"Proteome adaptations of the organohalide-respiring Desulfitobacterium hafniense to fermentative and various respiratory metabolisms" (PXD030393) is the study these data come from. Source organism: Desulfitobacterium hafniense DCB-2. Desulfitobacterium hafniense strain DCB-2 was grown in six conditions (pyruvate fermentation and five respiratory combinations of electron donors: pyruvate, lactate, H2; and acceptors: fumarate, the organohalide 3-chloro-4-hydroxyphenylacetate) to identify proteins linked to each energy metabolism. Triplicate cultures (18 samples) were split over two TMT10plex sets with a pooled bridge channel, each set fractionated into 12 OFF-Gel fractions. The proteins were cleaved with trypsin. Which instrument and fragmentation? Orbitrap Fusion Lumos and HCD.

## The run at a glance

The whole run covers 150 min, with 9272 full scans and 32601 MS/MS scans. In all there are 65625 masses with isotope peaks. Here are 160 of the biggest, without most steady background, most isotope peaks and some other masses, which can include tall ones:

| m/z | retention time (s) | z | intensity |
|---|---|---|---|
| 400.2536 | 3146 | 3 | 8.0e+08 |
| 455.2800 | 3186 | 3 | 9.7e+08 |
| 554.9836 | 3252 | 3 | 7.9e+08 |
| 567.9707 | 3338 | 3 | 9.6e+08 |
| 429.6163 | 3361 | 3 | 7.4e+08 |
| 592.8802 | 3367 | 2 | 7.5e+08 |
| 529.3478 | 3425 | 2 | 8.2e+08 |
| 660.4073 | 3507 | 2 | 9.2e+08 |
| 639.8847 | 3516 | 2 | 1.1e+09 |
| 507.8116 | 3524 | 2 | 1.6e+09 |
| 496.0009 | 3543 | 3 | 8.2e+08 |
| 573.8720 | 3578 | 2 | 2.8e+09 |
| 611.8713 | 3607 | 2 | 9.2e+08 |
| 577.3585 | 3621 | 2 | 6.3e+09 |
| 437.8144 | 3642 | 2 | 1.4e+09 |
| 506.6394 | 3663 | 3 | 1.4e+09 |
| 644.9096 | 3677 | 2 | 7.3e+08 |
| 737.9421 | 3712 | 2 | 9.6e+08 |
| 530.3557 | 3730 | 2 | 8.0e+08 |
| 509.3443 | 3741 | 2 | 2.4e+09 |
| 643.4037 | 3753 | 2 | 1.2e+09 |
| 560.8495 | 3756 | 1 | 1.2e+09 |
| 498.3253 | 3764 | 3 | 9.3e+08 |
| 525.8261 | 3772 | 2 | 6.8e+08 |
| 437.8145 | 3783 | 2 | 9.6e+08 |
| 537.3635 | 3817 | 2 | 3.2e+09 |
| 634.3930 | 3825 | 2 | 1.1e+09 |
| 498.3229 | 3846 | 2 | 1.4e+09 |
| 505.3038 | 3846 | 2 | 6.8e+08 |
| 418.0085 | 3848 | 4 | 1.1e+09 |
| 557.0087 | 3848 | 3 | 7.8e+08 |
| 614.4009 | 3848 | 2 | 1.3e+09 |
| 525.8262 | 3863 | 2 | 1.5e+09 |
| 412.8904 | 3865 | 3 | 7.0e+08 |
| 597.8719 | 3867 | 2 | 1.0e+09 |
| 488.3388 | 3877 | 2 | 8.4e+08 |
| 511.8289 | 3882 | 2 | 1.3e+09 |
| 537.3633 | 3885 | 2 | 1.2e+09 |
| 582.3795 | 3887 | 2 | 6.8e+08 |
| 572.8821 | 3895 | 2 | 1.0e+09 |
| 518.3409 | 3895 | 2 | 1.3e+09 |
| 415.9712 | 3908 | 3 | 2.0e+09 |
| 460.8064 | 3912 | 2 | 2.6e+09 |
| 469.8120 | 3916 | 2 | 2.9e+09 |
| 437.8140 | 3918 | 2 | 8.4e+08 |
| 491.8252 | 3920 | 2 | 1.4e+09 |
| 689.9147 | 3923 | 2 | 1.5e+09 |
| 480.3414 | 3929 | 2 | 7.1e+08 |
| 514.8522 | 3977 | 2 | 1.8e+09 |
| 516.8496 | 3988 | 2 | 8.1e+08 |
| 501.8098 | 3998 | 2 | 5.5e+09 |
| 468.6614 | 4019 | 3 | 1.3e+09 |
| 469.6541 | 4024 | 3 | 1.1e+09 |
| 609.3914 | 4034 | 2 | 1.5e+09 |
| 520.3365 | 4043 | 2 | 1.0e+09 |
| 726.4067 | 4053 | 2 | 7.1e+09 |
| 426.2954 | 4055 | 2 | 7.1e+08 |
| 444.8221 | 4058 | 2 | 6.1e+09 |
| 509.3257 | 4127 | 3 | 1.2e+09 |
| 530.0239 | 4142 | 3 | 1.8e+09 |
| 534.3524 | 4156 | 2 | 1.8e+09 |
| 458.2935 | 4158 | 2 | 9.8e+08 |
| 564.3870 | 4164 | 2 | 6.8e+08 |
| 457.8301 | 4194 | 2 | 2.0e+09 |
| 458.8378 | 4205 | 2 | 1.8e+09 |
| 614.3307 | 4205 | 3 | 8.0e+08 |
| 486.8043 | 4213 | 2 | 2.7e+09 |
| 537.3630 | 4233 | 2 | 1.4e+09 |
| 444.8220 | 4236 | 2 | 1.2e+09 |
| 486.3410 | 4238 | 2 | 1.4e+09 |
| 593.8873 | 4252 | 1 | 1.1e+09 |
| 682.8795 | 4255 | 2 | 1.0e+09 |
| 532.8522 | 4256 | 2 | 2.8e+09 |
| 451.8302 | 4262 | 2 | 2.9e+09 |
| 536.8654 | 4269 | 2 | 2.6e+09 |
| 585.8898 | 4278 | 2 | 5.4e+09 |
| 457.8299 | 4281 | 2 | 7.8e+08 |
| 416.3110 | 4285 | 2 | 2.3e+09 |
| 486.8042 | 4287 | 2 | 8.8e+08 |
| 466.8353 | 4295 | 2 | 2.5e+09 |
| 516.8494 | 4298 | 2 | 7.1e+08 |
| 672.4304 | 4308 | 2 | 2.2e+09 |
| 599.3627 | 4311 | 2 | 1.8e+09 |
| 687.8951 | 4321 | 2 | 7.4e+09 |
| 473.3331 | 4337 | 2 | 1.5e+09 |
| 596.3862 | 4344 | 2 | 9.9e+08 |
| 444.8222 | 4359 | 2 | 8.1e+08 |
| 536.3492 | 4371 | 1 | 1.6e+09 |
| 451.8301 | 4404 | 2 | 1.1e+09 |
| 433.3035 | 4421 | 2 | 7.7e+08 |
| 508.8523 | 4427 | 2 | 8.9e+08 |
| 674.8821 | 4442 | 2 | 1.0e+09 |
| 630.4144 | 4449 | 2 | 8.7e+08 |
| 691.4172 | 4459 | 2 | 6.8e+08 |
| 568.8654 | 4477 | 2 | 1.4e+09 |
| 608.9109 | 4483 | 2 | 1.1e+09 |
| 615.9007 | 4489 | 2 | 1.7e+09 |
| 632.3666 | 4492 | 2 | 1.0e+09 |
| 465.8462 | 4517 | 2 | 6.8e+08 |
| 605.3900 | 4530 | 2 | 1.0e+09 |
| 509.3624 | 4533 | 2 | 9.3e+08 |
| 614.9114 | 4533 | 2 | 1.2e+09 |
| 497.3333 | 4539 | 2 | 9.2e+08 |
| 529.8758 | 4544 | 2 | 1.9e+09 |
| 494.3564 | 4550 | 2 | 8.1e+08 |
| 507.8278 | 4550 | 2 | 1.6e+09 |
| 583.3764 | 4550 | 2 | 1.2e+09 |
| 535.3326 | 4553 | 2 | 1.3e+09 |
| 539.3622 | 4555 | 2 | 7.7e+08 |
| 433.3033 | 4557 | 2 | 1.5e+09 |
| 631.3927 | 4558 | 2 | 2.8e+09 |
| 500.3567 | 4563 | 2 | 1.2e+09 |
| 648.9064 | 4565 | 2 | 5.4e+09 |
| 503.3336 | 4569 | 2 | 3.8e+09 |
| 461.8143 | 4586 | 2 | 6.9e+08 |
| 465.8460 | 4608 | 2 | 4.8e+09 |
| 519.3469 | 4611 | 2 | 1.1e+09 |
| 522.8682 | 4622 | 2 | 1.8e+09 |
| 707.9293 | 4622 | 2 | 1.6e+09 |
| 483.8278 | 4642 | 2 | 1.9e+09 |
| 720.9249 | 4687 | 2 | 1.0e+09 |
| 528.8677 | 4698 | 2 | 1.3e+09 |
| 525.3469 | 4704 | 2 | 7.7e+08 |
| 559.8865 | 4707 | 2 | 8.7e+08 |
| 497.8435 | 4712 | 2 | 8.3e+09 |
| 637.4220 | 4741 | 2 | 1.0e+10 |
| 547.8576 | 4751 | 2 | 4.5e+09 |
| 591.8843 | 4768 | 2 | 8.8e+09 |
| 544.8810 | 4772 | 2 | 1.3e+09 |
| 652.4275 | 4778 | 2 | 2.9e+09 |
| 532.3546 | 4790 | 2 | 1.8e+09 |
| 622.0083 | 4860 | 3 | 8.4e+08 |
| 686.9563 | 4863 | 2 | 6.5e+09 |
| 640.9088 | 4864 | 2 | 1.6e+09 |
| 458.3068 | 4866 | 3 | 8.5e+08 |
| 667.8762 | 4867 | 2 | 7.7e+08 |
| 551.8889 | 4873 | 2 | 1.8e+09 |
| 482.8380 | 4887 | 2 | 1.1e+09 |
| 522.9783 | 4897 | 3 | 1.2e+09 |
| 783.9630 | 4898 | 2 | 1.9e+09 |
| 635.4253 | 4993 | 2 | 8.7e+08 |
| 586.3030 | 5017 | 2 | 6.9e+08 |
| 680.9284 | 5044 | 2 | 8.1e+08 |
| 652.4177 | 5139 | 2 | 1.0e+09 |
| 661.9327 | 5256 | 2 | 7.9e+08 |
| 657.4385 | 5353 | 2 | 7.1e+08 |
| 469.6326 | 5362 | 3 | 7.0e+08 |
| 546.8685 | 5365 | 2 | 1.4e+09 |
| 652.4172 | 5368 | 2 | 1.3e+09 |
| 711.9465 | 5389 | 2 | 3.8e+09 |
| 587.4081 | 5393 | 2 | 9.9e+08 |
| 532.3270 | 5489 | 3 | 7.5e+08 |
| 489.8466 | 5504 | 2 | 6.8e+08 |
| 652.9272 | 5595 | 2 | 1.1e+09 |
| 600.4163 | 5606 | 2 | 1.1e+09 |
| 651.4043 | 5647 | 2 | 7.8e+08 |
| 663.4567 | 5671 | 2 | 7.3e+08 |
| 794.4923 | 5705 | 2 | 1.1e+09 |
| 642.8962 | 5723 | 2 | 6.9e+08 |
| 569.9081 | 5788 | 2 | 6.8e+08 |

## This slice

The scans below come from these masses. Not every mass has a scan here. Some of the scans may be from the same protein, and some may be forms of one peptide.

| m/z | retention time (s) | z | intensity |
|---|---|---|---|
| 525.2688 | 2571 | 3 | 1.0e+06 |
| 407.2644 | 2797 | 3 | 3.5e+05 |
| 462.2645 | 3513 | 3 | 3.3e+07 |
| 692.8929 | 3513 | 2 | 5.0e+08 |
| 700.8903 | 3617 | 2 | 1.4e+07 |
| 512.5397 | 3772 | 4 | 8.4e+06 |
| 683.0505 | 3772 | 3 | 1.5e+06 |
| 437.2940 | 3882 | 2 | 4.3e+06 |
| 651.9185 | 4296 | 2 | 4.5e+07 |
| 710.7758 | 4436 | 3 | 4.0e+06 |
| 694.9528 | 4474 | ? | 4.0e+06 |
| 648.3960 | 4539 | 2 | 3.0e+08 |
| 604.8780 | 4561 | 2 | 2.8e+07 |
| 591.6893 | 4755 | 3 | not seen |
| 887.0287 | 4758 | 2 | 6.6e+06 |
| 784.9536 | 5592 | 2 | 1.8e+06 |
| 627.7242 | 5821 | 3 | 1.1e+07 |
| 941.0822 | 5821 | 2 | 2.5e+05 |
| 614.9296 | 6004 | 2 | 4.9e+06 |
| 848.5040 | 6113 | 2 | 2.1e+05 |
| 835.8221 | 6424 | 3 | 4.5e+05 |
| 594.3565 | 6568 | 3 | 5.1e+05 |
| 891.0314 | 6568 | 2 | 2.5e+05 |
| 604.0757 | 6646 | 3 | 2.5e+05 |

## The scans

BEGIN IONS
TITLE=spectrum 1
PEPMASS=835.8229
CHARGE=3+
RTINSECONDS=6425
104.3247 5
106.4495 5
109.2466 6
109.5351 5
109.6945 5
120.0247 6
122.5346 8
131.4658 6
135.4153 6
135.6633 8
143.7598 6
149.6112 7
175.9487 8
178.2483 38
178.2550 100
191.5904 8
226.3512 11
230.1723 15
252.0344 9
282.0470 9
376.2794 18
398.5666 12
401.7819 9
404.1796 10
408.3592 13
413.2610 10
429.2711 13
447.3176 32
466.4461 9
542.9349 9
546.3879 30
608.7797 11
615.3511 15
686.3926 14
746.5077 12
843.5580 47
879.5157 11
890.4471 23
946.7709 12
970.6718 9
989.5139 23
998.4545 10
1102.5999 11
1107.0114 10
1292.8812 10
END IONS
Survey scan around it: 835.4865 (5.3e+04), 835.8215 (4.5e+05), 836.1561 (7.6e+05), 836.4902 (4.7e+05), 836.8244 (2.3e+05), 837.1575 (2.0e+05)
Fragment assignments: none made
Peptide call: not identified

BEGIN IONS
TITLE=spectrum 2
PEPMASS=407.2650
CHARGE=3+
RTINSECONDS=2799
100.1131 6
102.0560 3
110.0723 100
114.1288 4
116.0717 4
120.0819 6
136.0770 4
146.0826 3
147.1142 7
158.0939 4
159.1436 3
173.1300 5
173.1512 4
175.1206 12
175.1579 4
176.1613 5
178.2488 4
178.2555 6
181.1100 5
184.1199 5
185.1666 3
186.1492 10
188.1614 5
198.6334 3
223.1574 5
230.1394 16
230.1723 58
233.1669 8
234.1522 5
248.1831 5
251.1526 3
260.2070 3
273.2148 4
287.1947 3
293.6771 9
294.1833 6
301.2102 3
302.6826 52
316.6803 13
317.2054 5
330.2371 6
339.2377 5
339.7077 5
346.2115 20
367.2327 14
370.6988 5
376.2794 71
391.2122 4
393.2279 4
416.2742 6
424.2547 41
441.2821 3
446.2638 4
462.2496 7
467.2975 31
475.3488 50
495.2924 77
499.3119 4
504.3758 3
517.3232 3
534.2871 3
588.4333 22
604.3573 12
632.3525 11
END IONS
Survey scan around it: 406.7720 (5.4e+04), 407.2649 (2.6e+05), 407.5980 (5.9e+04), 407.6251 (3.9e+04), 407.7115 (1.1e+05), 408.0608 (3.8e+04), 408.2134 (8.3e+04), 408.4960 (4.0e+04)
Fragment assignments: 110.0723 (imm H); 495.2924 (b3); 376.2794 (y1); 230.1723 (cleaved tag); 475.3488 (y2); 424.2547 (b2); 467.2975 (a3); 588.4333 (y3); 367.2327 (b1); 316.6803 (b4 2+); 604.3573 (a4); 632.3525 (b4); 339.2377 (a1); 223.1574 (int HL-CO); 184.1199 (b1 2+); 251.1526 (int HL)
Peptide call: [TMT6plex]-HGAHLVK[TMT6plex] (98%)
Source protein: 4Fe-4S ferredoxin iron-sulfur binding domain protein (Dhaf_2345, B8FTE2)

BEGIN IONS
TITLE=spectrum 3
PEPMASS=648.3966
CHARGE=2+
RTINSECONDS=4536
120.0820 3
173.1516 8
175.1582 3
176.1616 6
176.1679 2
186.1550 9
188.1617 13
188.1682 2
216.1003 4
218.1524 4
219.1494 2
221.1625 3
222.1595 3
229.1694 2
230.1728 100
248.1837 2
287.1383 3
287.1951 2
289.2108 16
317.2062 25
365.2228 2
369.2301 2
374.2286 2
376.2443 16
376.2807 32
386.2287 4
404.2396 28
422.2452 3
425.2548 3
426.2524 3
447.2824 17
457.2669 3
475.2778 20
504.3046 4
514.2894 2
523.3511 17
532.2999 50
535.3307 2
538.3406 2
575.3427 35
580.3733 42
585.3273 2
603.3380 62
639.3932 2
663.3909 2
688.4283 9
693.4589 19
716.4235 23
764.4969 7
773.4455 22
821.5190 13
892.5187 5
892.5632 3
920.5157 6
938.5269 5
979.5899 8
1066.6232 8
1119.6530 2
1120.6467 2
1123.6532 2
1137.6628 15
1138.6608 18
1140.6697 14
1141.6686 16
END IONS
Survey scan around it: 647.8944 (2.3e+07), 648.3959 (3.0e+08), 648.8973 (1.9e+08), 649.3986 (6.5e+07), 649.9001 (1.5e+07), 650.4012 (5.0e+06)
Fragment assignments: 230.1728 (cleaved tag); 603.3380 (b5); 532.2999 (b4); 580.3733 (y3); 575.3427 (a5); 376.2807 (y1); 404.2396 (b2); 317.2062 (b1); 716.4235 (b6); 773.4455 (b7); 475.2778 (b3); 693.4589 (y4); 447.2824 (a3); 523.3511 (y2); 289.2108 (a1); 376.2443 (a2); 821.5190 (y6); 688.4283 (a6); 979.5899 (y8); 764.4969 (y5); 920.5157 (b8); 892.5187 (a8); 386.2287 (b2-H2O); 216.1003 (int SAG); 504.3046 (a4); 287.1383 (int SAGA); 892.5632 (y7); 120.0820 (imm F); 457.2669 (b3-H2O); 639.3932 (parent-H2O 2+); 585.3273 (b5-H2O); 514.2894 (b4-H2O)
Peptide call: [TMT6plex]-SSAGALGFK[TMT6plex] (99%)
Source protein: Small ribosomal subunit protein uS11 (rpsK, B8G1Z2)

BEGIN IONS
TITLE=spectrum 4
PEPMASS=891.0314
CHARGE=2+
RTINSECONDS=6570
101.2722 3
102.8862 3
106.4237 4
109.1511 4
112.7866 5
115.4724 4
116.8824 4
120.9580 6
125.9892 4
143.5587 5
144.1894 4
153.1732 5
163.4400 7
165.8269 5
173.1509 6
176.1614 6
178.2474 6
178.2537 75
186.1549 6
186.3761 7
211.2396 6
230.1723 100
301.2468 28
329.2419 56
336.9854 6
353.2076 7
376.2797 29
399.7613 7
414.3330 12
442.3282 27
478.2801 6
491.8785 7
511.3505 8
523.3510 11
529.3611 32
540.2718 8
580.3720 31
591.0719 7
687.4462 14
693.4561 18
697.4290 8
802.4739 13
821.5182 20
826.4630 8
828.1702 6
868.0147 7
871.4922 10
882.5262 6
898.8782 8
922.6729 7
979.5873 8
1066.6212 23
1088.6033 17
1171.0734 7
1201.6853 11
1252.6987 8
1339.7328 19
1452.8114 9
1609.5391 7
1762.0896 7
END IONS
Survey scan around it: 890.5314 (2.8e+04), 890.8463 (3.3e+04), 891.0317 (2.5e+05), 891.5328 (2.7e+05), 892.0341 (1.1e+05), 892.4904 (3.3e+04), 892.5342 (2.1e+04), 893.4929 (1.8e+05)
Relative to scan 3, the neutral mass is about 485.27 Da heavier. Shared peaks include that scan's y1, y2, y3, y4, y6 and y8. Moved by the same mass: that scan's b1 to 802.4739 (b5 here), b5 to 1088.6033 (b9 here), b6 to 1201.6853 (b10 here).
Fragment assignments: 230.1723 (cleaved tag); 329.2419 (b1); 529.3611 (b3); 580.3720 (y3); 376.2797 (y1); 301.2468 (a1); 442.3282 (b2); 1066.6212 (y9); 821.5182 (y6); 1339.7328 (y11); 693.4561 (y4); 1088.6033 (b9); 802.4739 (b5); 414.3330 (a2); 523.3510 (y2); 1201.6853 (b10); 871.4922 (b6-H2O); 1452.8114 (y12); 697.4290 (b4-H2O); 979.5873 (y8); 1252.6987 (y10); 511.3505 (b3-H2O)
Peptide call: [TMT6plex]-VISWSSAGALGFK[TMT6plex] (99%)
Source protein: Small ribosomal subunit protein uS11 (rpsK, B8G1Z2)

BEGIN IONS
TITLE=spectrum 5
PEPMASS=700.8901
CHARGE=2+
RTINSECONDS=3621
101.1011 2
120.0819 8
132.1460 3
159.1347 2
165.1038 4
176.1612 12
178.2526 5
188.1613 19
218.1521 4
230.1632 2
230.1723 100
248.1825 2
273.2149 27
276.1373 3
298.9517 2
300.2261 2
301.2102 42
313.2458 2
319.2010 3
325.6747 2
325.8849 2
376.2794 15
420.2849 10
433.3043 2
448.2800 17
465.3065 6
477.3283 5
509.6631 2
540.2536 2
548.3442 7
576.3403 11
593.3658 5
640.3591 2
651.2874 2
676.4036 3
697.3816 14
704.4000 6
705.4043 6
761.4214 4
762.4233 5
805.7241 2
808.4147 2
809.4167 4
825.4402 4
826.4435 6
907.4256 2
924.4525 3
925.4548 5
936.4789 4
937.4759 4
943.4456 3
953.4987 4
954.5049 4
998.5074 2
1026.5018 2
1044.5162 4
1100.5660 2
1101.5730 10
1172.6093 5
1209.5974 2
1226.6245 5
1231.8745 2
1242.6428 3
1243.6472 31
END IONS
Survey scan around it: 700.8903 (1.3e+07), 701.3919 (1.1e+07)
Fragment assignments: 230.1723 (cleaved tag); 301.2102 (b1); 273.2149 (a1); 448.2800 (b2); 376.2794 (y1); 697.3816 (y4); 576.3403 (b3); 420.2849 (a2); 120.0819 (imm F); 548.3442 (a3); 704.4000 (b4); 477.3283 (y2); 825.4402 (y5); 937.4759 (y6-NH3 M+1); 954.5049 (y6 M+1); 936.4789 (y6-NH3); 761.4214 (b5); 953.4987 (y6); 924.4525 (b6); 676.4036 (a4); 640.3591 (y3); 808.4147 (y5-NH3); 1100.5660 (y7); 907.4256 (b6-NH3)
Peptide call: [TMT6plex]-AFQQGM[Dioxidation]TK[TMT6plex] (90%)
Source protein: Cobalamin B12-binding domain protein (Dhaf_0720, B8FVZ8)

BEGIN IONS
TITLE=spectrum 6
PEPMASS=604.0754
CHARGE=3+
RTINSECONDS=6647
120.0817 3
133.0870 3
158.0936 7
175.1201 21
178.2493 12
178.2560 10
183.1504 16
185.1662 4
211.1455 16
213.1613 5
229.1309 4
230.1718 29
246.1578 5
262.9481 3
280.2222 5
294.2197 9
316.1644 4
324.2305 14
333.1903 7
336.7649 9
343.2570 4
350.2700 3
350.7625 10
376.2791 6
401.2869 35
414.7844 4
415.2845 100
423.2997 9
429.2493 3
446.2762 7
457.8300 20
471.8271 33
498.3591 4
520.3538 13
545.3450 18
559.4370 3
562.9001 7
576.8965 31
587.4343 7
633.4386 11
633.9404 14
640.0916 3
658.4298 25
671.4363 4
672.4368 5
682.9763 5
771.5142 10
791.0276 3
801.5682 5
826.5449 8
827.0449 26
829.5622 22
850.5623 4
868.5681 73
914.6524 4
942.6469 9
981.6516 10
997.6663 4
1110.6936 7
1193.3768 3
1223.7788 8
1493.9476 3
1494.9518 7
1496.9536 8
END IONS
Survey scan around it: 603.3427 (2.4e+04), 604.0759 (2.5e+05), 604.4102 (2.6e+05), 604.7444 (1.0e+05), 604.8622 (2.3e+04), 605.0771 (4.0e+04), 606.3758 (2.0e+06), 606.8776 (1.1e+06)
Fragment assignments: 415.2845 (b3 2+); 868.5681 (y8); 471.8271 (b4 2+); 576.8965 (b6 2+); 230.1718 (cleaved tag); 658.4298 (y6); 829.5622 (b3); 175.1201 (y1); 545.3450 (y5); 211.1455 (int IP); 183.1504 (int IP-CO); 633.9404 (b7 2+ M+1); 324.2305 (int IPI); 520.3538 (b5 2+); 633.4386 (b7 2+); 771.5142 (y7); 981.6516 (y9); 350.7625 (b2 2+); 294.2197 (b1 2+); 423.2997 (int PIIV); 942.6469 (b4); 1223.7788 (y11); 1110.6936 (y10); 587.4343 (b1); 446.2762 (y4); 333.1903 (y3); 158.0936 (y1-NH3); 213.1613 (int IV); 682.9763 (b8 2+); 246.1578 (y2); 801.5682 (a3); 316.1644 (y3-NH3); 185.1662 (int IV-CO); 850.5623 (y8-H2O); 914.6524 (a4); 229.1309 (y2-NH3); 559.4370 (a1); 429.2493 (y4-NH3)
Peptide call: [TMT6plex]-K[TMT6plex]LEIPIIVLSAR (99%)
Source protein: Stage 0 sporulation protein A homolog (Dhaf_1529, B8FP56)

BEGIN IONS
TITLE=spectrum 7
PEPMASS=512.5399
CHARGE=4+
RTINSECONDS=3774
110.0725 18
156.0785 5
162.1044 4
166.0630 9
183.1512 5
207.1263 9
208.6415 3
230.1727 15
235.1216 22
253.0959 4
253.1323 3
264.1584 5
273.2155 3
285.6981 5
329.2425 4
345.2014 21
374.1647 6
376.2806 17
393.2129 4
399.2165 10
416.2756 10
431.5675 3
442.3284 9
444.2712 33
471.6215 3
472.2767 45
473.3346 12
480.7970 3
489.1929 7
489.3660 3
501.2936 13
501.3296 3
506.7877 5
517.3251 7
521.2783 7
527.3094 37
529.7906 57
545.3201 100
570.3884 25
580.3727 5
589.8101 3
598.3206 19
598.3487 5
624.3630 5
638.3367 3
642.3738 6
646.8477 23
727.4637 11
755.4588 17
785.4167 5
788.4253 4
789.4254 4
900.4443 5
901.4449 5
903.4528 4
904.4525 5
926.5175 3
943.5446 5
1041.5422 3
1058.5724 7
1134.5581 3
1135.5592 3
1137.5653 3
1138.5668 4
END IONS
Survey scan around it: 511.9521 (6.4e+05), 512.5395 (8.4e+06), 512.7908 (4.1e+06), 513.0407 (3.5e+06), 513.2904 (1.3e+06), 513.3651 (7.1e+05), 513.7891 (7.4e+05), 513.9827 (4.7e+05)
Fragment assignments: 545.3201 (b3); 529.7906 (y7 2+); 472.2767 (y6 2+); 527.3094 (b3-H2O); 444.2712 (b2); 570.3884 (y3); 646.8477 (y9 2+); 235.1216 (int PH); 345.2014 (b1); 598.3206 (y8 2+); 110.0725 (imm H); 755.4588 (b5); 376.2806 (y1); 230.1727 (cleaved tag); 473.3346 (y2); 727.4637 (a5); 416.2756 (a2); 399.2165 (y8 3+); 207.1263 (int PH-CO); 517.3251 (a3); 1058.5724 (y7); 521.2783 (y7-NH3 2+); 489.1929 (int N[Deamidated]GC[Carbamidomethyl]R); 374.1647 (int GC[Carbamidomethyl]R); 642.3738 (b4); 624.3630 (b4-H2O); 943.5446 (y6); 285.6981 (y3 2+); 253.0959 (int HN[Deamidated]); 589.8101 (y8-NH3 2+); 1041.5422 (y7-NH3); 638.3367 (y9-NH3 2+); 926.5175 (y6-NH3); 431.5675 (y9 3+)
Peptide call: [TMT6plex]-DVTPIPHN[Deamidated]GC[Carbamidomethyl]RPPK[TMT6plex] (99%)
Source protein: Small ribosomal subunit protein uS11 (rpsK, B8G1Z2)

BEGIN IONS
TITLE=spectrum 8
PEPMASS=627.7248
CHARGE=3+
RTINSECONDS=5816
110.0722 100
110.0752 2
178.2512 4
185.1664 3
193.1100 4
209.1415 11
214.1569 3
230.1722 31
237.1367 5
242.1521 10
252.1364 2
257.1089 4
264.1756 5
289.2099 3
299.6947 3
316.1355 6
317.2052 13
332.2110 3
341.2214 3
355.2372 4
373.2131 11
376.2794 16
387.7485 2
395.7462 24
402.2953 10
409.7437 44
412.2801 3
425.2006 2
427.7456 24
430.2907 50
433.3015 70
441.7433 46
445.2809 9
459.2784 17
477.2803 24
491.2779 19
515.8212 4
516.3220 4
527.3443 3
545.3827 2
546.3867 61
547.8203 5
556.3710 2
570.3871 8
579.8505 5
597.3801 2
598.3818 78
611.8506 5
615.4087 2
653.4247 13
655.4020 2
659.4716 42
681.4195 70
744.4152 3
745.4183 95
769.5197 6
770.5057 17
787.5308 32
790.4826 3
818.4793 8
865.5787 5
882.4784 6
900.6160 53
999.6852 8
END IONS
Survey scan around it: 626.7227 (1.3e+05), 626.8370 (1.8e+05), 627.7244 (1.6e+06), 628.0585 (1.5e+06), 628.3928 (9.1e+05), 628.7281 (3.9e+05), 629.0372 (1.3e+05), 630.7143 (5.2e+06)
Fragment assignments: 110.0722 (imm H); 745.4183 (b5); 598.3818 (b4); 433.3015 (y2); 681.4195 (b5-CH4SO); 546.3867 (y3); 900.6160 (y6); 430.2907 (b2); 441.7433 (b6 2+); 659.4716 (y4); 787.5308 (y5); 230.1722 (cleaved tag); 491.2779 (b7 2+); 770.5057 (y5-NH3); 376.2794 (y1); 317.2052 (b1); 209.1415 (int HV-CO); 242.1521 (int IQ); 402.2953 (a2); 570.3871 (a4); 818.4793 (b6-CH4SO); 999.6852 (y7); 882.4784 (b6); 316.1355 (int PAM[Oxidation]); 237.1367 (int HV); 547.8203 (b8 2+); 611.8506 (b9 2+); 355.2372 (int IQL); 214.1569 (int IQ-CO); 341.2214 (int VIQ); 289.2099 (a1); 527.3443 (b3); 412.2801 (b2-H2O)
Peptide call: [TMT6plex]-SIPAM[Oxidation]HVIQLLGK[TMT6plex] (99%)
Source protein: Cysteine-rich domain-containing protein (Dhaf_3259, B8G1M5)

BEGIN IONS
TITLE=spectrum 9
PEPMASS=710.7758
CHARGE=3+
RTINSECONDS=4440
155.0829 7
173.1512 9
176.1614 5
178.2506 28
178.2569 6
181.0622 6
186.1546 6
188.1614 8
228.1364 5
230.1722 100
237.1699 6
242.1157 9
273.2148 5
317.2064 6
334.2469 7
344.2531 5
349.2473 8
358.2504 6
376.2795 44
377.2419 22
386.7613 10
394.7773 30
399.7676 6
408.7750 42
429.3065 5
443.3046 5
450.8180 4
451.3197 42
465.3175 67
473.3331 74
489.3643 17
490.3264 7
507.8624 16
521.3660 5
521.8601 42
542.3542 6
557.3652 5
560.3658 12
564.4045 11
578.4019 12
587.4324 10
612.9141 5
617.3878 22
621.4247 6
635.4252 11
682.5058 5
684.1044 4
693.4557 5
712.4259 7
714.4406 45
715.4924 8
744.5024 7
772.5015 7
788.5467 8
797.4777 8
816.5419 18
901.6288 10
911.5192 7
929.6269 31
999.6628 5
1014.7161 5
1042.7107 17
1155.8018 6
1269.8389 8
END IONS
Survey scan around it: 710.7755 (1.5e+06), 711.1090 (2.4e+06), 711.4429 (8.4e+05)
Fragment assignments: 230.1722 (cleaved tag); 473.3331 (y2); 465.3175 (b4 2+); 714.4406 (y5); 376.2795 (y1); 521.8601 (b5 2+); 408.7750 (b3 2+); 929.6269 (b4); 617.3878 (y4); 816.5419 (b3); 1042.7107 (b5); 578.4019 (b6 2+); 560.3658 (y3); 635.4252 (b7 2+); 901.6288 (a4); 587.4324 (b1); 242.1157 (int PGS); 797.4777 (y6-CH4SO); 788.5467 (a3); 1269.8389 (b7); 349.2473 (b2-H2O 2+); 715.4924 (b2); 911.5192 (y7-CH4SO); 155.0829 (int PG); 358.2504 (b2 2+); 542.3542 (y3-H2O); 237.1699 (y2 2+); 1155.8018 (b6); 399.7676 (b3-H2O 2+); 1014.7161 (a5); 228.1364 (int IN)
Peptide call: [TMT6plex]-K[TMT6plex]QTLIINM[Oxidation]PGSPK[TMT6plex] (99%)
Source protein: Molybdenum cofactor synthesis domain protein (Dhaf_1403, B8FNT4)

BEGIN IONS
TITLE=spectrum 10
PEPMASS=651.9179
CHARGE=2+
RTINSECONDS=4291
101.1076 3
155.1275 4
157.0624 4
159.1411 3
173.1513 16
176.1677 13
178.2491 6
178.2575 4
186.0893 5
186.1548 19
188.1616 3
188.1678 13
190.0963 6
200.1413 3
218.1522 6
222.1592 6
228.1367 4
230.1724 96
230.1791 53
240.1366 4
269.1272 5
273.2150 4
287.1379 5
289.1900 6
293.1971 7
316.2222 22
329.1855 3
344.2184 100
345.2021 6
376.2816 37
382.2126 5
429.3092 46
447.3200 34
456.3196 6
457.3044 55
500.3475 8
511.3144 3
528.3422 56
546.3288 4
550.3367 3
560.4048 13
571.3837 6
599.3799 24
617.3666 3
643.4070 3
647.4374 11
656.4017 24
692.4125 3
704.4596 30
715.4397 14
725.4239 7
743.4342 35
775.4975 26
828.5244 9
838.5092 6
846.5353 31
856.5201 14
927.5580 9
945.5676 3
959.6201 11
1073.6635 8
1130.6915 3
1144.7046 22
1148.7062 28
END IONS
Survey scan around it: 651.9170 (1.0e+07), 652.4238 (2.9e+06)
Fragment assignments: 344.2184 (b1); 230.1724 (cleaved tag); 528.3422 (b3); 457.3044 (b2); 429.3092 (a2); 376.2816 (y1); 743.4342 (b6); 447.3200 (y2); 846.5353 (y7); 704.4596 (y5); 775.4975 (y6); 656.4017 (b5); 599.3799 (b4); 316.2222 (a1); 856.5201 (b7); 715.4397 (a6); 560.4048 (y3); 959.6201 (y8); 647.4374 (y4); 927.5580 (b8); 828.5244 (y7-H2O); 500.3475 (a3); 725.4239 (b6-H2O); 571.3837 (a4); 838.5092 (b7-H2O); 287.1379 (int AAGS); 643.4070 (parent-NH3 2+); 511.3144 (b3-NH3); 329.1855 (int AGSL)
Peptide call: [TMT6plex]-NIAAGSLAK[TMT6plex] (99%)
Source protein: Phosphoribosylaminoimidazole-succinocarboxamide synthase (purC, B8FP01)

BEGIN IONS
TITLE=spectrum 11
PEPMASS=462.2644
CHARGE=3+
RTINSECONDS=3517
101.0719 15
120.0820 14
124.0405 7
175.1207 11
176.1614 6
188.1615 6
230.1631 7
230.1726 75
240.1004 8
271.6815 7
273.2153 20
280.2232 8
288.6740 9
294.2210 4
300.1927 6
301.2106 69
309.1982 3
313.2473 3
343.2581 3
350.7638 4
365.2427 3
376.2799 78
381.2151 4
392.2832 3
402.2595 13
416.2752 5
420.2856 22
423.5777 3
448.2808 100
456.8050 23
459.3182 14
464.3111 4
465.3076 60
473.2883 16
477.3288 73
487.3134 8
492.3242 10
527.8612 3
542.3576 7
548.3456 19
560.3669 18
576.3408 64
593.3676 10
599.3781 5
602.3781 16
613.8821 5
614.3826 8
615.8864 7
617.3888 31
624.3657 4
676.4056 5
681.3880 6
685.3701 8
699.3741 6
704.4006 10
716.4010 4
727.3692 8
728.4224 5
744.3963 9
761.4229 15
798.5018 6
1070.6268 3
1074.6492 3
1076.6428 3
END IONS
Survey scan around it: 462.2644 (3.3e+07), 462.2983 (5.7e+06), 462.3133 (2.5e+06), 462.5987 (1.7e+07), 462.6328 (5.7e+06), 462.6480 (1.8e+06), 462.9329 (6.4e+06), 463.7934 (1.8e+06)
Against scan 5, this peptide measures about 15.99 Da lighter. The peaks in common include that scan's b1, b2, b3, b4, b5, y1 and y2. Shifted by that mass: that scan's y3 to 624.3657, y4 to 681.3880.
Fragment assignments: 448.2808 (b2); 376.2799 (y1); 230.1726 (cleaved tag); 477.3288 (y2); 301.2106 (b1); 576.3408 (b3); 617.3888 (y4-CH4SO); 420.2856 (a2); 273.2153 (a1); 548.3456 (a3); 560.3669 (y3-CH4SO); 101.0719 (imm Q); 761.4229 (b5); 459.3182 (y2-H2O); 120.0820 (imm F); 704.4006 (b4); 744.3963 (b5-NH3); 230.1631 (y2-H2O 2+); 681.3880 (y4); 676.4056 (a4); 624.3657 (y3)
Peptide call: [TMT6plex]-AFQQGM[Oxidation]TK[TMT6plex] (99%)
Source protein: Cobalamin B12-binding domain protein (Dhaf_0720, B8FVZ8)

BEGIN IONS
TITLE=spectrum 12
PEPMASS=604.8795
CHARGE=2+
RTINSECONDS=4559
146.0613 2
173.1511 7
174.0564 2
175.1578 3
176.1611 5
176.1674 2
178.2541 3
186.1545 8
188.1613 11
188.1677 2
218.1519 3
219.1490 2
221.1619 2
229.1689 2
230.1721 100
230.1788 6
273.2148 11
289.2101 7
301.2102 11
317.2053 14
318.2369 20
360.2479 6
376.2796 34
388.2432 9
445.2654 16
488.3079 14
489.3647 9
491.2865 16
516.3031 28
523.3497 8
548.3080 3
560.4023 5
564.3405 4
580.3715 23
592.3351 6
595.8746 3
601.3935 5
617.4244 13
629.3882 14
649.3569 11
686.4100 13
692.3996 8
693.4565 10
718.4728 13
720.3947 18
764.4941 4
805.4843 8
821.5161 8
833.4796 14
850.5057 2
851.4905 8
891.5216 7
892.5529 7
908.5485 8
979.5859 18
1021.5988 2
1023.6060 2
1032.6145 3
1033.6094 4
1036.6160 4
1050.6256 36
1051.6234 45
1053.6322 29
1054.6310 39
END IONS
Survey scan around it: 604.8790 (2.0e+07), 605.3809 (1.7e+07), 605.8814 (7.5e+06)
Compared with scan 3, this peptide measures about 87.03 Da lighter. Recurring here: that scan's b1, y1, y2, y3, y4, y5, y6 and y7. Shifted by that mass: that scan's b3 to 388.2432 (b2 here), b4 to 445.2654 (b3 here), b5 to 516.3031 (b4 here), b6 to 629.3882 (b5 here), b7 to 686.4100 (b6 here).
Fragment assignments: 230.1721 (cleaved tag); 376.2796 (y1); 516.3031 (b4); 580.3715 (y3); 445.2654 (b3); 629.3882 (b5); 488.3079 (a4); 317.2053 (b1); 833.4796 (b7); 686.4100 (b6); 693.4565 (y4); 388.2432 (b2); 805.4843 (a7); 821.5161 (y6); 523.3497 (y2); 892.5529 (y7); 289.2101 (a1); 360.2479 (a2); 601.3935 (a5); 764.4941 (y5); 595.8746 (parent-H2O 2+)
Peptide call: [TMT6plex]-SAGALGFK[TMT6plex] (99%)
Source protein: Small ribosomal subunit protein uS11 (rpsK, B8G1Z2)

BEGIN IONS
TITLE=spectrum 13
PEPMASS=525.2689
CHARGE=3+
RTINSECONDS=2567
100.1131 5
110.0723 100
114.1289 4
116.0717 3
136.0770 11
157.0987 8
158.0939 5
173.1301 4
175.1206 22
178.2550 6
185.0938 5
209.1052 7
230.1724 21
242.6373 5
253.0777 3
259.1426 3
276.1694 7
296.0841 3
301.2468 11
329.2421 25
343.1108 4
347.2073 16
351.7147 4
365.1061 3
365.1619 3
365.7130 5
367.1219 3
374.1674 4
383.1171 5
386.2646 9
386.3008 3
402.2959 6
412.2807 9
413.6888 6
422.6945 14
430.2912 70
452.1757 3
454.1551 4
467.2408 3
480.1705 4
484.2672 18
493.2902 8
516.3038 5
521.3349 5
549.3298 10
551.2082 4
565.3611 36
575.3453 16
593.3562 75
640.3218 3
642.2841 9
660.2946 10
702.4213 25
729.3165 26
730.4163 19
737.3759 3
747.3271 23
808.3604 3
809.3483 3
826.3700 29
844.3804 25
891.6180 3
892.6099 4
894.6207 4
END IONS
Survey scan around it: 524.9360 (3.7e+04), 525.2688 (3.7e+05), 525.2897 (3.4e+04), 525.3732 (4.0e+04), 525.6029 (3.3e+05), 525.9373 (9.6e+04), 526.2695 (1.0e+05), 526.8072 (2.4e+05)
Fragment assignments: 110.0723 (imm H); 593.3562 (b3); 430.2912 (b2); 565.3611 (a3); 826.3700 (y7-H2O); 729.3165 (y6-H2O); 702.4213 (a4); 844.3804 (y7); 329.2421 (b1); 747.3271 (y6); 175.1206 (y1); 230.1724 (cleaved tag); 730.4163 (b4); 575.3453 (b3-H2O); 347.2073 (y3); 422.6945 (y7 2+); 301.2468 (a1); 136.0770 (imm Y); 660.2946 (y5); 412.2807 (b2-H2O); 642.2841 (y5-H2O); 157.0987 (int PS-CO); 276.1694 (y2); 413.6888 (y7-H2O 2+); 402.2959 (a2); 365.7130 (b4 2+); 185.0938 (int PS); 158.0939 (y1-NH3); 374.1674 (y6 2+); 365.1619 (y6-H2O 2+); 259.1426 (y2-NH3)
Peptide call: [TMT6plex]-VTYHPSC[Carbamidomethyl]H[Oxidation]ATR (50%); else other (50%)
Source protein: Cysteine-rich domain-containing protein (Dhaf_3259, B8G1M5), if the peptide is right

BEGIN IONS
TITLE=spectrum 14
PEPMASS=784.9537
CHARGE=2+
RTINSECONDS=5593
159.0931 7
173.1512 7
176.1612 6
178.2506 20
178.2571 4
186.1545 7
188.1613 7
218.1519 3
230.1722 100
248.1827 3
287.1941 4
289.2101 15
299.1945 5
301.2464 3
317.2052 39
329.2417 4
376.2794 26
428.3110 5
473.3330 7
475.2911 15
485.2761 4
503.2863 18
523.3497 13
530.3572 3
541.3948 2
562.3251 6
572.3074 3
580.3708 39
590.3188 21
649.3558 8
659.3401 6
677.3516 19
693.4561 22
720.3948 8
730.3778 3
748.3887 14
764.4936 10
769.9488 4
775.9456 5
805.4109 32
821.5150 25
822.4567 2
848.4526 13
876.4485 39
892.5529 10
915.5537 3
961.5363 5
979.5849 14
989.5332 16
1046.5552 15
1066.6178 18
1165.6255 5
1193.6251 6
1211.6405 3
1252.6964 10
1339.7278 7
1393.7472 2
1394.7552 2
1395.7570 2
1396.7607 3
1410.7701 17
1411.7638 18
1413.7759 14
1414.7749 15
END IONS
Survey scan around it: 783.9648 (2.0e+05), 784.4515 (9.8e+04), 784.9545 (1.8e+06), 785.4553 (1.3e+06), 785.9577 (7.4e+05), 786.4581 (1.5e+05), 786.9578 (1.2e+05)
Relative to scan 4, this peptide measures about 212.16 Da lighter. The peaks in common include that scan's y1, y2, y3, y4, y6, y8, y9 and y10. Moved by the same mass: scan 4's b3 to 317.2052 (b1 here), b5 to 590.3188 (b3 here), b9 to 876.4485 (b7 here), b10 to 989.5332 (b8 here).
Fragment assignments: 230.1722 (cleaved tag); 317.2052 (b1); 876.4485 (b7); 580.3708 (y3); 805.4109 (b6); 376.2794 (y1); 821.5150 (y6); 693.4561 (y4); 590.3188 (b3); 677.3516 (b4); 503.2863 (b2); 1066.6178 (y9); 989.5332 (b8); 289.2101 (a1); 1046.5552 (b9); 475.2911 (a2); 979.5849 (y8); 748.3887 (b5); 848.4526 (a7); 523.3497 (y2); 764.4936 (y5); 1252.6964 (y10); 892.5529 (y7); 720.3948 (a5); 649.3558 (a4); 159.0931 (imm W); 659.3401 (b4-H2O); 1193.6251 (b10); 562.3251 (a3); 961.5363 (a8); 775.9456 (parent-H2O 2+); 1165.6255 (a10); 485.2761 (b2-H2O); 730.3778 (b5-H2O); 572.3074 (b3-H2O)
Peptide call: [TMT6plex]-SWSSAGALGFK[TMT6plex] (99%)
Source protein: Small ribosomal subunit protein uS11 (rpsK, B8G1Z2)

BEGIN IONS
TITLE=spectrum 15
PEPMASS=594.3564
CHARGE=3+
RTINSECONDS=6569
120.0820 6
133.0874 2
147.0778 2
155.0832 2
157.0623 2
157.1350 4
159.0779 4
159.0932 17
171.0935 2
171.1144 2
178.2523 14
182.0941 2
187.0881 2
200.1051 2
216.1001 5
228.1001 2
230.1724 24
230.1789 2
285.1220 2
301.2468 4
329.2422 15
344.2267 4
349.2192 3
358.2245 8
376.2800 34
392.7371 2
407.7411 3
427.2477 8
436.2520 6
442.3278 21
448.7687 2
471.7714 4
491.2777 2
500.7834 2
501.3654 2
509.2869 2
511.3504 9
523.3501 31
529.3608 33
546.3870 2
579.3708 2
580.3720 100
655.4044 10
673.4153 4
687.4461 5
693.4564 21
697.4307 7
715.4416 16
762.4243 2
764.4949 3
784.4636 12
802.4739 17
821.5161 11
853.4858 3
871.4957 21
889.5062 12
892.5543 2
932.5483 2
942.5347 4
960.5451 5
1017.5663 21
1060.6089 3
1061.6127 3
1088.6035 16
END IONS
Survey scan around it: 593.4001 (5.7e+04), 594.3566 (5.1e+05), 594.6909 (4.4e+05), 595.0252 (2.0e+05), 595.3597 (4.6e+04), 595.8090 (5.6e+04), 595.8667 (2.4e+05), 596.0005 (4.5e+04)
The same neutral mass as scan 4, at another charge and at about the same time. Recurring here: scan 4's b3, b5, b9, y1, y2, y3, y4 and y6.
Fragment assignments: 580.3720 (y3); 376.2800 (y1); 529.3608 (b3); 523.3501 (y2); 230.1724 (cleaved tag); 1017.5663 (b8); 442.3278 (b2); 693.4564 (y4); 871.4957 (b6-H2O); 159.0932 (imm W); 802.4739 (b5); 1088.6035 (b9); 715.4416 (b4); 329.2422 (b1); 784.4636 (b5-H2O); 889.5062 (b6); 821.5161 (y6); 511.3504 (b3-H2O); 697.4307 (b4-H2O); 120.0820 (imm F); 216.1001 (int SAG); 687.4461 (a4); 960.5451 (b7); 159.0779 (int SA); 301.2468 (a1); 942.5347 (b7-H2O); 1061.6127 (a9 M+1); 764.4949 (y5); 1060.6089 (a9); 200.1051 (int AGA); 932.5483 (a7); 171.1144 (int LG); 892.5543 (y7); 501.3654 (a3)
Peptide call: [TMT6plex]-VISWSSAGALGFK[TMT6plex] (99%)
Source protein: Small ribosomal subunit protein uS11 (rpsK, B8G1Z2)

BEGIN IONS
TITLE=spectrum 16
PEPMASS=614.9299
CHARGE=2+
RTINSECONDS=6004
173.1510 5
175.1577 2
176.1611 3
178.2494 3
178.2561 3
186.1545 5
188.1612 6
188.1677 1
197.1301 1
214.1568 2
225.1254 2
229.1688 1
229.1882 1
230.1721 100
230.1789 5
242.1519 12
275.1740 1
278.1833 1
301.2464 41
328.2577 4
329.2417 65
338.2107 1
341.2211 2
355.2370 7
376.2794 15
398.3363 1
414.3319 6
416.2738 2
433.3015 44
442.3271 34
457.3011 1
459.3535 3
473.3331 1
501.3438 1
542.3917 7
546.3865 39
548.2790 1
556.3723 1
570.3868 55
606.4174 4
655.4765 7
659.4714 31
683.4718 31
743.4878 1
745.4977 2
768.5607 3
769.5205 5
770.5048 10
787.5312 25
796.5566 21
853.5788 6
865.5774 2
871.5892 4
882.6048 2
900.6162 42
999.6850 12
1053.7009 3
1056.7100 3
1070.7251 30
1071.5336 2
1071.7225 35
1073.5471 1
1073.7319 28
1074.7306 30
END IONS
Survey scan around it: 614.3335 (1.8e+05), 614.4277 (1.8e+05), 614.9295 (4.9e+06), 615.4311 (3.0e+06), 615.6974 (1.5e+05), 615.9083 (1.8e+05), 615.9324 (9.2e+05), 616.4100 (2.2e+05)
Relative to scan 8, the neutral mass is about 652.31 Da lighter. The peaks in common include that scan's y1, y2, y3, y4, y5 and y6.
Fragment assignments: 230.1721 (cleaved tag); 329.2417 (b1); 570.3868 (b3); 433.3015 (y2); 900.6162 (y6); 301.2464 (a1); 546.3865 (y3); 442.3271 (b2); 683.4718 (b4); 659.4714 (y4); 787.5312 (y5); 796.5566 (b5); 376.2794 (y1); 242.1519 (int IQ); 770.5048 (y5-NH3); 655.4765 (a4); 542.3917 (a3); 355.2370 (int IQL); 414.3319 (a2); 853.5788 (b6); 606.4174 (parent-NH3 2+); 768.5607 (a5); 214.1568 (int IQ-CO); 416.2738 (y2-NH3)
Peptide call: [TMT6plex]-VIQLLGK[TMT6plex] (99%)
Source protein: Cysteine-rich domain-containing protein (Dhaf_3259, B8G1M5)

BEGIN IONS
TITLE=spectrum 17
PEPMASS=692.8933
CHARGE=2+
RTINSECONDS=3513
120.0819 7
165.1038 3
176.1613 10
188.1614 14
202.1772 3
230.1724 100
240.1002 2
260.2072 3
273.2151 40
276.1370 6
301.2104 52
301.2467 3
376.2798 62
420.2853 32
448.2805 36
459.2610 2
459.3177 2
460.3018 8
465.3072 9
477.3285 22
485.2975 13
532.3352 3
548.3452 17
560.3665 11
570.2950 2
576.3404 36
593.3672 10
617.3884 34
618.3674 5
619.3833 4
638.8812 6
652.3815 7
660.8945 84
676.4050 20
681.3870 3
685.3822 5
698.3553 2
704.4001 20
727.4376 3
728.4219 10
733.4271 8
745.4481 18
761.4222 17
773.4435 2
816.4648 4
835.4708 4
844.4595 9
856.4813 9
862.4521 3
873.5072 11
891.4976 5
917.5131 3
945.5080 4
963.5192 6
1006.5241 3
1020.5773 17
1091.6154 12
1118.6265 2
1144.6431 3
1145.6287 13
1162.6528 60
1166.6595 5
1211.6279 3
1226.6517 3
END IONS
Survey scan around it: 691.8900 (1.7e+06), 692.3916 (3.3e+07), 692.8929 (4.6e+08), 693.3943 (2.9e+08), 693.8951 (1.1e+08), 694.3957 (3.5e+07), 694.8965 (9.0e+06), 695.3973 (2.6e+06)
The same neutral mass as scan 11, in a different charge state and at about the same time. Recurring here: scan 11's b1, b2, b3, b4, b5, y1, y2 and y4.
Fragment assignments: 230.1724 (cleaved tag); 660.8945 (parent-CH4SO 2+); 376.2798 (y1); 301.2104 (b1); 273.2151 (a1); 576.3404 (b3); 448.2805 (b2); 617.3884 (y4-CH4SO); 420.2853 (a2); 477.3285 (y2); 676.4050 (a4); 704.4001 (b4); 745.4481 (y5-CH4SO); 761.4222 (b5); 548.3452 (a3); 1020.5773 (y7-CH4SO); 560.3665 (y3-CH4SO); 873.5072 (y6-CH4SO); 844.4595 (b6-CH4SO); 733.4271 (a5); 460.3018 (y2-NH3); 120.0819 (imm F); 945.5080 (b7-CH4SO); 681.3870 (y4); 459.3177 (y2-H2O)
Peptide call: [TMT6plex]-AFQQGM[Oxidation]TK[TMT6plex] (99%)
Source protein: Cobalamin B12-binding domain protein (Dhaf_0720, B8FVZ8)

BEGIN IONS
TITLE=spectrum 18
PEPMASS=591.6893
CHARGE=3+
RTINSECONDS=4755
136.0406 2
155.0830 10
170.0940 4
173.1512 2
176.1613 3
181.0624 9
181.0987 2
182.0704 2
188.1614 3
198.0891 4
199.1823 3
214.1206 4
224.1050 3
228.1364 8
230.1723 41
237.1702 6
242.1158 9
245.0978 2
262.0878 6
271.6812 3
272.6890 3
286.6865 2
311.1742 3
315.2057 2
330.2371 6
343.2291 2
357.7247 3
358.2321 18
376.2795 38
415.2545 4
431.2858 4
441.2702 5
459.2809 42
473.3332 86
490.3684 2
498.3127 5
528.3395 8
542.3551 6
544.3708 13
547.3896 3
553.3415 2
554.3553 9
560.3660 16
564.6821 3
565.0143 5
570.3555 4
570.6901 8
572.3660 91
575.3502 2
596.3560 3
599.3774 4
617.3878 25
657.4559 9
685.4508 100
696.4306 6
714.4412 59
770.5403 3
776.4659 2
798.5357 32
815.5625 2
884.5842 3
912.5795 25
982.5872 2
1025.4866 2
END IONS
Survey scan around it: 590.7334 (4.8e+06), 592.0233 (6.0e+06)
Against scan 9, this peptide measures about 357.26 Da lighter. Recurring here: scan 9's y1, y2, y2 2+, y3, y4 and y5. Moved by the same mass: scan 9's b2 to 358.2321 (b1 here), b3 to 459.2809 (b2 here), b4 to 572.3660 (b3 here), b5 to 685.4508 (b4 here), b6 to 798.5357 (b5 here).
Fragment assignments: 685.4508 (b4); 572.3660 (b3); 473.3332 (y2); 714.4412 (y5); 459.2809 (b2); 230.1723 (cleaved tag); 376.2795 (y1); 798.5357 (b5); 912.5795 (b6); 617.3878 (y4); 358.2321 (b1); 560.3660 (y3); 544.3708 (a3); 155.0830 (int PG); 242.1158 (int PGS); 657.4559 (a4); 554.3553 (b3-H2O); 228.1364 (int IN); 542.3551 (y3-H2O); 237.1702 (y2 2+); 330.2371 (a1); 696.4306 (y5-H2O); 262.0878 (int NM[Oxidation]); 441.2702 (b2-H2O); 431.2858 (a2); 570.3555 (parent-CH4SO 3+); 599.3774 (y4-H2O); 224.1050 (int PGS-H2O); 357.7247 (y5 2+); 884.5842 (a6); 770.5403 (a5); 271.6812 (y3-H2O 2+); 245.0978 (int M[Oxidation]P)
Peptide call: [TMT6plex]-QTLIINM[Oxidation]PGSPK[TMT6plex] (99%)
Source protein: Molybdenum cofactor synthesis domain protein (Dhaf_1403, B8FNT4)

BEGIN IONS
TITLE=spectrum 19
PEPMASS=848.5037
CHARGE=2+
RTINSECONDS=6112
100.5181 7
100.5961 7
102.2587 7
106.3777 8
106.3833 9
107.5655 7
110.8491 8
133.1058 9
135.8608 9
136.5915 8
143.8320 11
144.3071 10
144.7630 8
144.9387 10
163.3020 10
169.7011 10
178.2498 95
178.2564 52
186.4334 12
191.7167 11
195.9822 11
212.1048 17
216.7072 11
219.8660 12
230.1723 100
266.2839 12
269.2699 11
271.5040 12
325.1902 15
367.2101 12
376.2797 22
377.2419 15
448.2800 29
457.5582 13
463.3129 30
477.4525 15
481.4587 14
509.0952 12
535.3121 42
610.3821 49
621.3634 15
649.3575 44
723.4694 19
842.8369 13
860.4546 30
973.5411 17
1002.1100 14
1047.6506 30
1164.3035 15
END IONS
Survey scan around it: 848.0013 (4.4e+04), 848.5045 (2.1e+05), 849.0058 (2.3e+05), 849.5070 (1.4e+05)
Fragment assignments: 230.1723 (cleaved tag); 610.3821 (y3); 649.3575 (b4); 535.3121 (b3); 860.4546 (b6); 463.3129 (y2); 1047.6506 (y7); 448.2800 (b2); 376.2797 (y1); 723.4694 (y4); 973.5411 (b7); 377.2419 (b1); 621.3634 (a4); 325.1902 (int PNI)
Peptide call: [TMT6plex]-FASNPNILFSK[TMT6plex] (99%)
Source protein: Stage 0 sporulation protein A homolog (Dhaf_1529, B8FP56)

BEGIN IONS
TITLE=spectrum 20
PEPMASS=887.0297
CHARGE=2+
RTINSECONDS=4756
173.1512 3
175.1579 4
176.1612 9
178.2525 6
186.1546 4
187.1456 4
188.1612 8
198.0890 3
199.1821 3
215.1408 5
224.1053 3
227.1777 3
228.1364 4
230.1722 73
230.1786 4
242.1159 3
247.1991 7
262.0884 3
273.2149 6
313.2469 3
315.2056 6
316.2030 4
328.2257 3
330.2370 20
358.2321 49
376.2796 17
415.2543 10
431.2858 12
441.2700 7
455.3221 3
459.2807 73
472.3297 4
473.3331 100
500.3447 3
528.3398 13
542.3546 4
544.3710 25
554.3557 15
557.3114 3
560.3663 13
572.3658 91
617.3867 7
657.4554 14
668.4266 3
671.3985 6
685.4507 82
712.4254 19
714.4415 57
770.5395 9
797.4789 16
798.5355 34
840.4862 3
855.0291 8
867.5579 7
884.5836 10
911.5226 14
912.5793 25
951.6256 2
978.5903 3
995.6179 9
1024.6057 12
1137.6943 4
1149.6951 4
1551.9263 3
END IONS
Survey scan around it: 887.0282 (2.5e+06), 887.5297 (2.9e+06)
The same neutral mass as scan 18, at another charge and at about the same time. Recurring here: that scan's b4, b5, b6, y1, y2, y3, y4 and y5.
Fragment assignments: 473.3331 (y2); 572.3658 (b3); 685.4507 (b4); 230.1722 (cleaved tag); 459.2807 (b2); 714.4415 (y5); 358.2321 (b1); 798.5355 (b5); 912.5793 (b6); 544.3710 (a3); 330.2370 (a1); 376.2796 (y1); 797.4789 (y6-CH4SO); 554.3557 (b3-H2O); 657.4554 (a4); 911.5226 (y7-CH4SO); 560.3663 (y3); 1024.6057 (y8-CH4SO); 431.2858 (a2); 884.5836 (a6); 995.6179 (b7-CH4SO); 770.5395 (a5); 855.0291 (parent-CH4SO 2+); 441.2700 (b2-H2O); 617.3867 (y4); 215.1408 (int TL); 1137.6943 (y9-CH4SO); 542.3546 (y3-H2O); 228.1364 (int IN); 1149.6951 (b9-CH4SO); 187.1456 (int TL-CO); 668.4266 (b4-NH3); 199.1821 (int LI-CO); 242.1159 (int PGS); 328.2257 (int TLI); 227.1777 (int LI); 455.3221 (y2-H2O); 262.0884 (int NM[Oxidation]); 224.1053 (int PGS-H2O)
Peptide call: [TMT6plex]-QTLIINM[Oxidation]PGSPK[TMT6plex] (99%)
Source protein: Molybdenum cofactor synthesis domain protein (Dhaf_1403, B8FNT4)

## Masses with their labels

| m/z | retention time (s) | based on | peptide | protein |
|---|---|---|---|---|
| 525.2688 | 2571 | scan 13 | [TMT6plex]-VTYHPSC[Carbamidomethyl]H[Oxidation]ATR (only a guess) | Cysteine-rich domain-containing protein (B8G1M5), if the peptide is right |
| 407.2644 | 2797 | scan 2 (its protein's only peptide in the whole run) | [TMT6plex]-HGAHLVK[TMT6plex] | 4Fe-4S ferredoxin iron-sulfur binding domain protein (B8FTE2) (rests on one peptide) |
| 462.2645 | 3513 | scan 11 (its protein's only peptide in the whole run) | [TMT6plex]-AFQQGM[Oxidation]TK[TMT6plex] | Cobalamin B12-binding domain protein (B8FVZ8) (rests on one peptide) |
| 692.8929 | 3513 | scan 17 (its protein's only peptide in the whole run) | [TMT6plex]-AFQQGM[Oxidation]TK[TMT6plex] | Cobalamin B12-binding domain protein (B8FVZ8) (rests on one peptide) |
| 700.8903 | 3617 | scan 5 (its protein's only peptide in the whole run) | [TMT6plex]-AFQQGM[Dioxidation]TK[TMT6plex] | Cobalamin B12-binding domain protein (B8FVZ8) (rests on one peptide) |
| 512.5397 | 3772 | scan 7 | [TMT6plex]-DVTPIPHN[Deamidated]GC[Carbamidomethyl]RPPK[TMT6plex] | rpsK |
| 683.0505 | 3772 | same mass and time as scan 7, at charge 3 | [TMT6plex]-DVTPIPHN[Deamidated]GC[Carbamidomethyl]RPPK[TMT6plex] | rpsK |
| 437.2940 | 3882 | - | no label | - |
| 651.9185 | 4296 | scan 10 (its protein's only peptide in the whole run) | [TMT6plex]-NIAAGSLAK[TMT6plex] | purC (rests on one peptide) |
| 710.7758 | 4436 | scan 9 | [TMT6plex]-K[TMT6plex]QTLIINM[Oxidation]PGSPK[TMT6plex] | Molybdenum cofactor synthesis domain protein (B8FNT4) |
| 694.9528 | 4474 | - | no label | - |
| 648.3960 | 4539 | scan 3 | [TMT6plex]-SSAGALGFK[TMT6plex] | rpsK |
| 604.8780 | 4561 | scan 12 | [TMT6plex]-SAGALGFK[TMT6plex] | rpsK |
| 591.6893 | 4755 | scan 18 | [TMT6plex]-QTLIINM[Oxidation]PGSPK[TMT6plex] | Molybdenum cofactor synthesis domain protein (B8FNT4) |
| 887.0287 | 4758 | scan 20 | [TMT6plex]-QTLIINM[Oxidation]PGSPK[TMT6plex] | Molybdenum cofactor synthesis domain protein (B8FNT4) |
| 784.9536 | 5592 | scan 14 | [TMT6plex]-SWSSAGALGFK[TMT6plex] | rpsK |
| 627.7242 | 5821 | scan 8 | [TMT6plex]-SIPAM[Oxidation]HVIQLLGK[TMT6plex] | Cysteine-rich domain-containing protein (B8G1M5) |
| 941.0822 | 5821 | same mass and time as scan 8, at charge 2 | [TMT6plex]-SIPAM[Oxidation]HVIQLLGK[TMT6plex] | Cysteine-rich domain-containing protein (B8G1M5) |
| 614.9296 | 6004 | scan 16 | [TMT6plex]-VIQLLGK[TMT6plex] | Cysteine-rich domain-containing protein (B8G1M5) |
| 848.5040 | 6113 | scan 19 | [TMT6plex]-FASNPNILFSK[TMT6plex] | Stage 0 sporulation protein A homolog (B8FP56) |
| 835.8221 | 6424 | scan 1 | no label | - |
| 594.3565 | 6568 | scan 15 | [TMT6plex]-VISWSSAGALGFK[TMT6plex] | rpsK |
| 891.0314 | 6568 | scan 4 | [TMT6plex]-VISWSSAGALGFK[TMT6plex] | rpsK |
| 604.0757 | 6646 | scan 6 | [TMT6plex]-K[TMT6plex]LEIPIIVLSAR | Stage 0 sporulation protein A homolog (B8FP56) |

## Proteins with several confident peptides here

- Scans 3, 4, 7, 12, 14 and 15: 5 peptides of Small ribosomal subunit protein uS11 (rpsK, B8G1Z2). These scans cover residues 41-53 and 112-125 of its 129 residues.
- Scans 6 and 19: 2 peptides of Stage 0 sporulation protein A homolog (Dhaf_1529, B8FP56). These scans cover residues 70-81 and 166-176 of its 228 residues.
- Scans 8 and 16: 2 peptides of Cysteine-rich domain-containing protein (Dhaf_3259, B8G1M5). These scans cover residues 226-238 of its 240 residues. Scan 13 may belong here too.
- Scans 9, 18 and 20: 2 peptides of Molybdenum cofactor synthesis domain protein (Dhaf_1403, B8FNT4). These scans cover residues 121-133 of its 166 residues.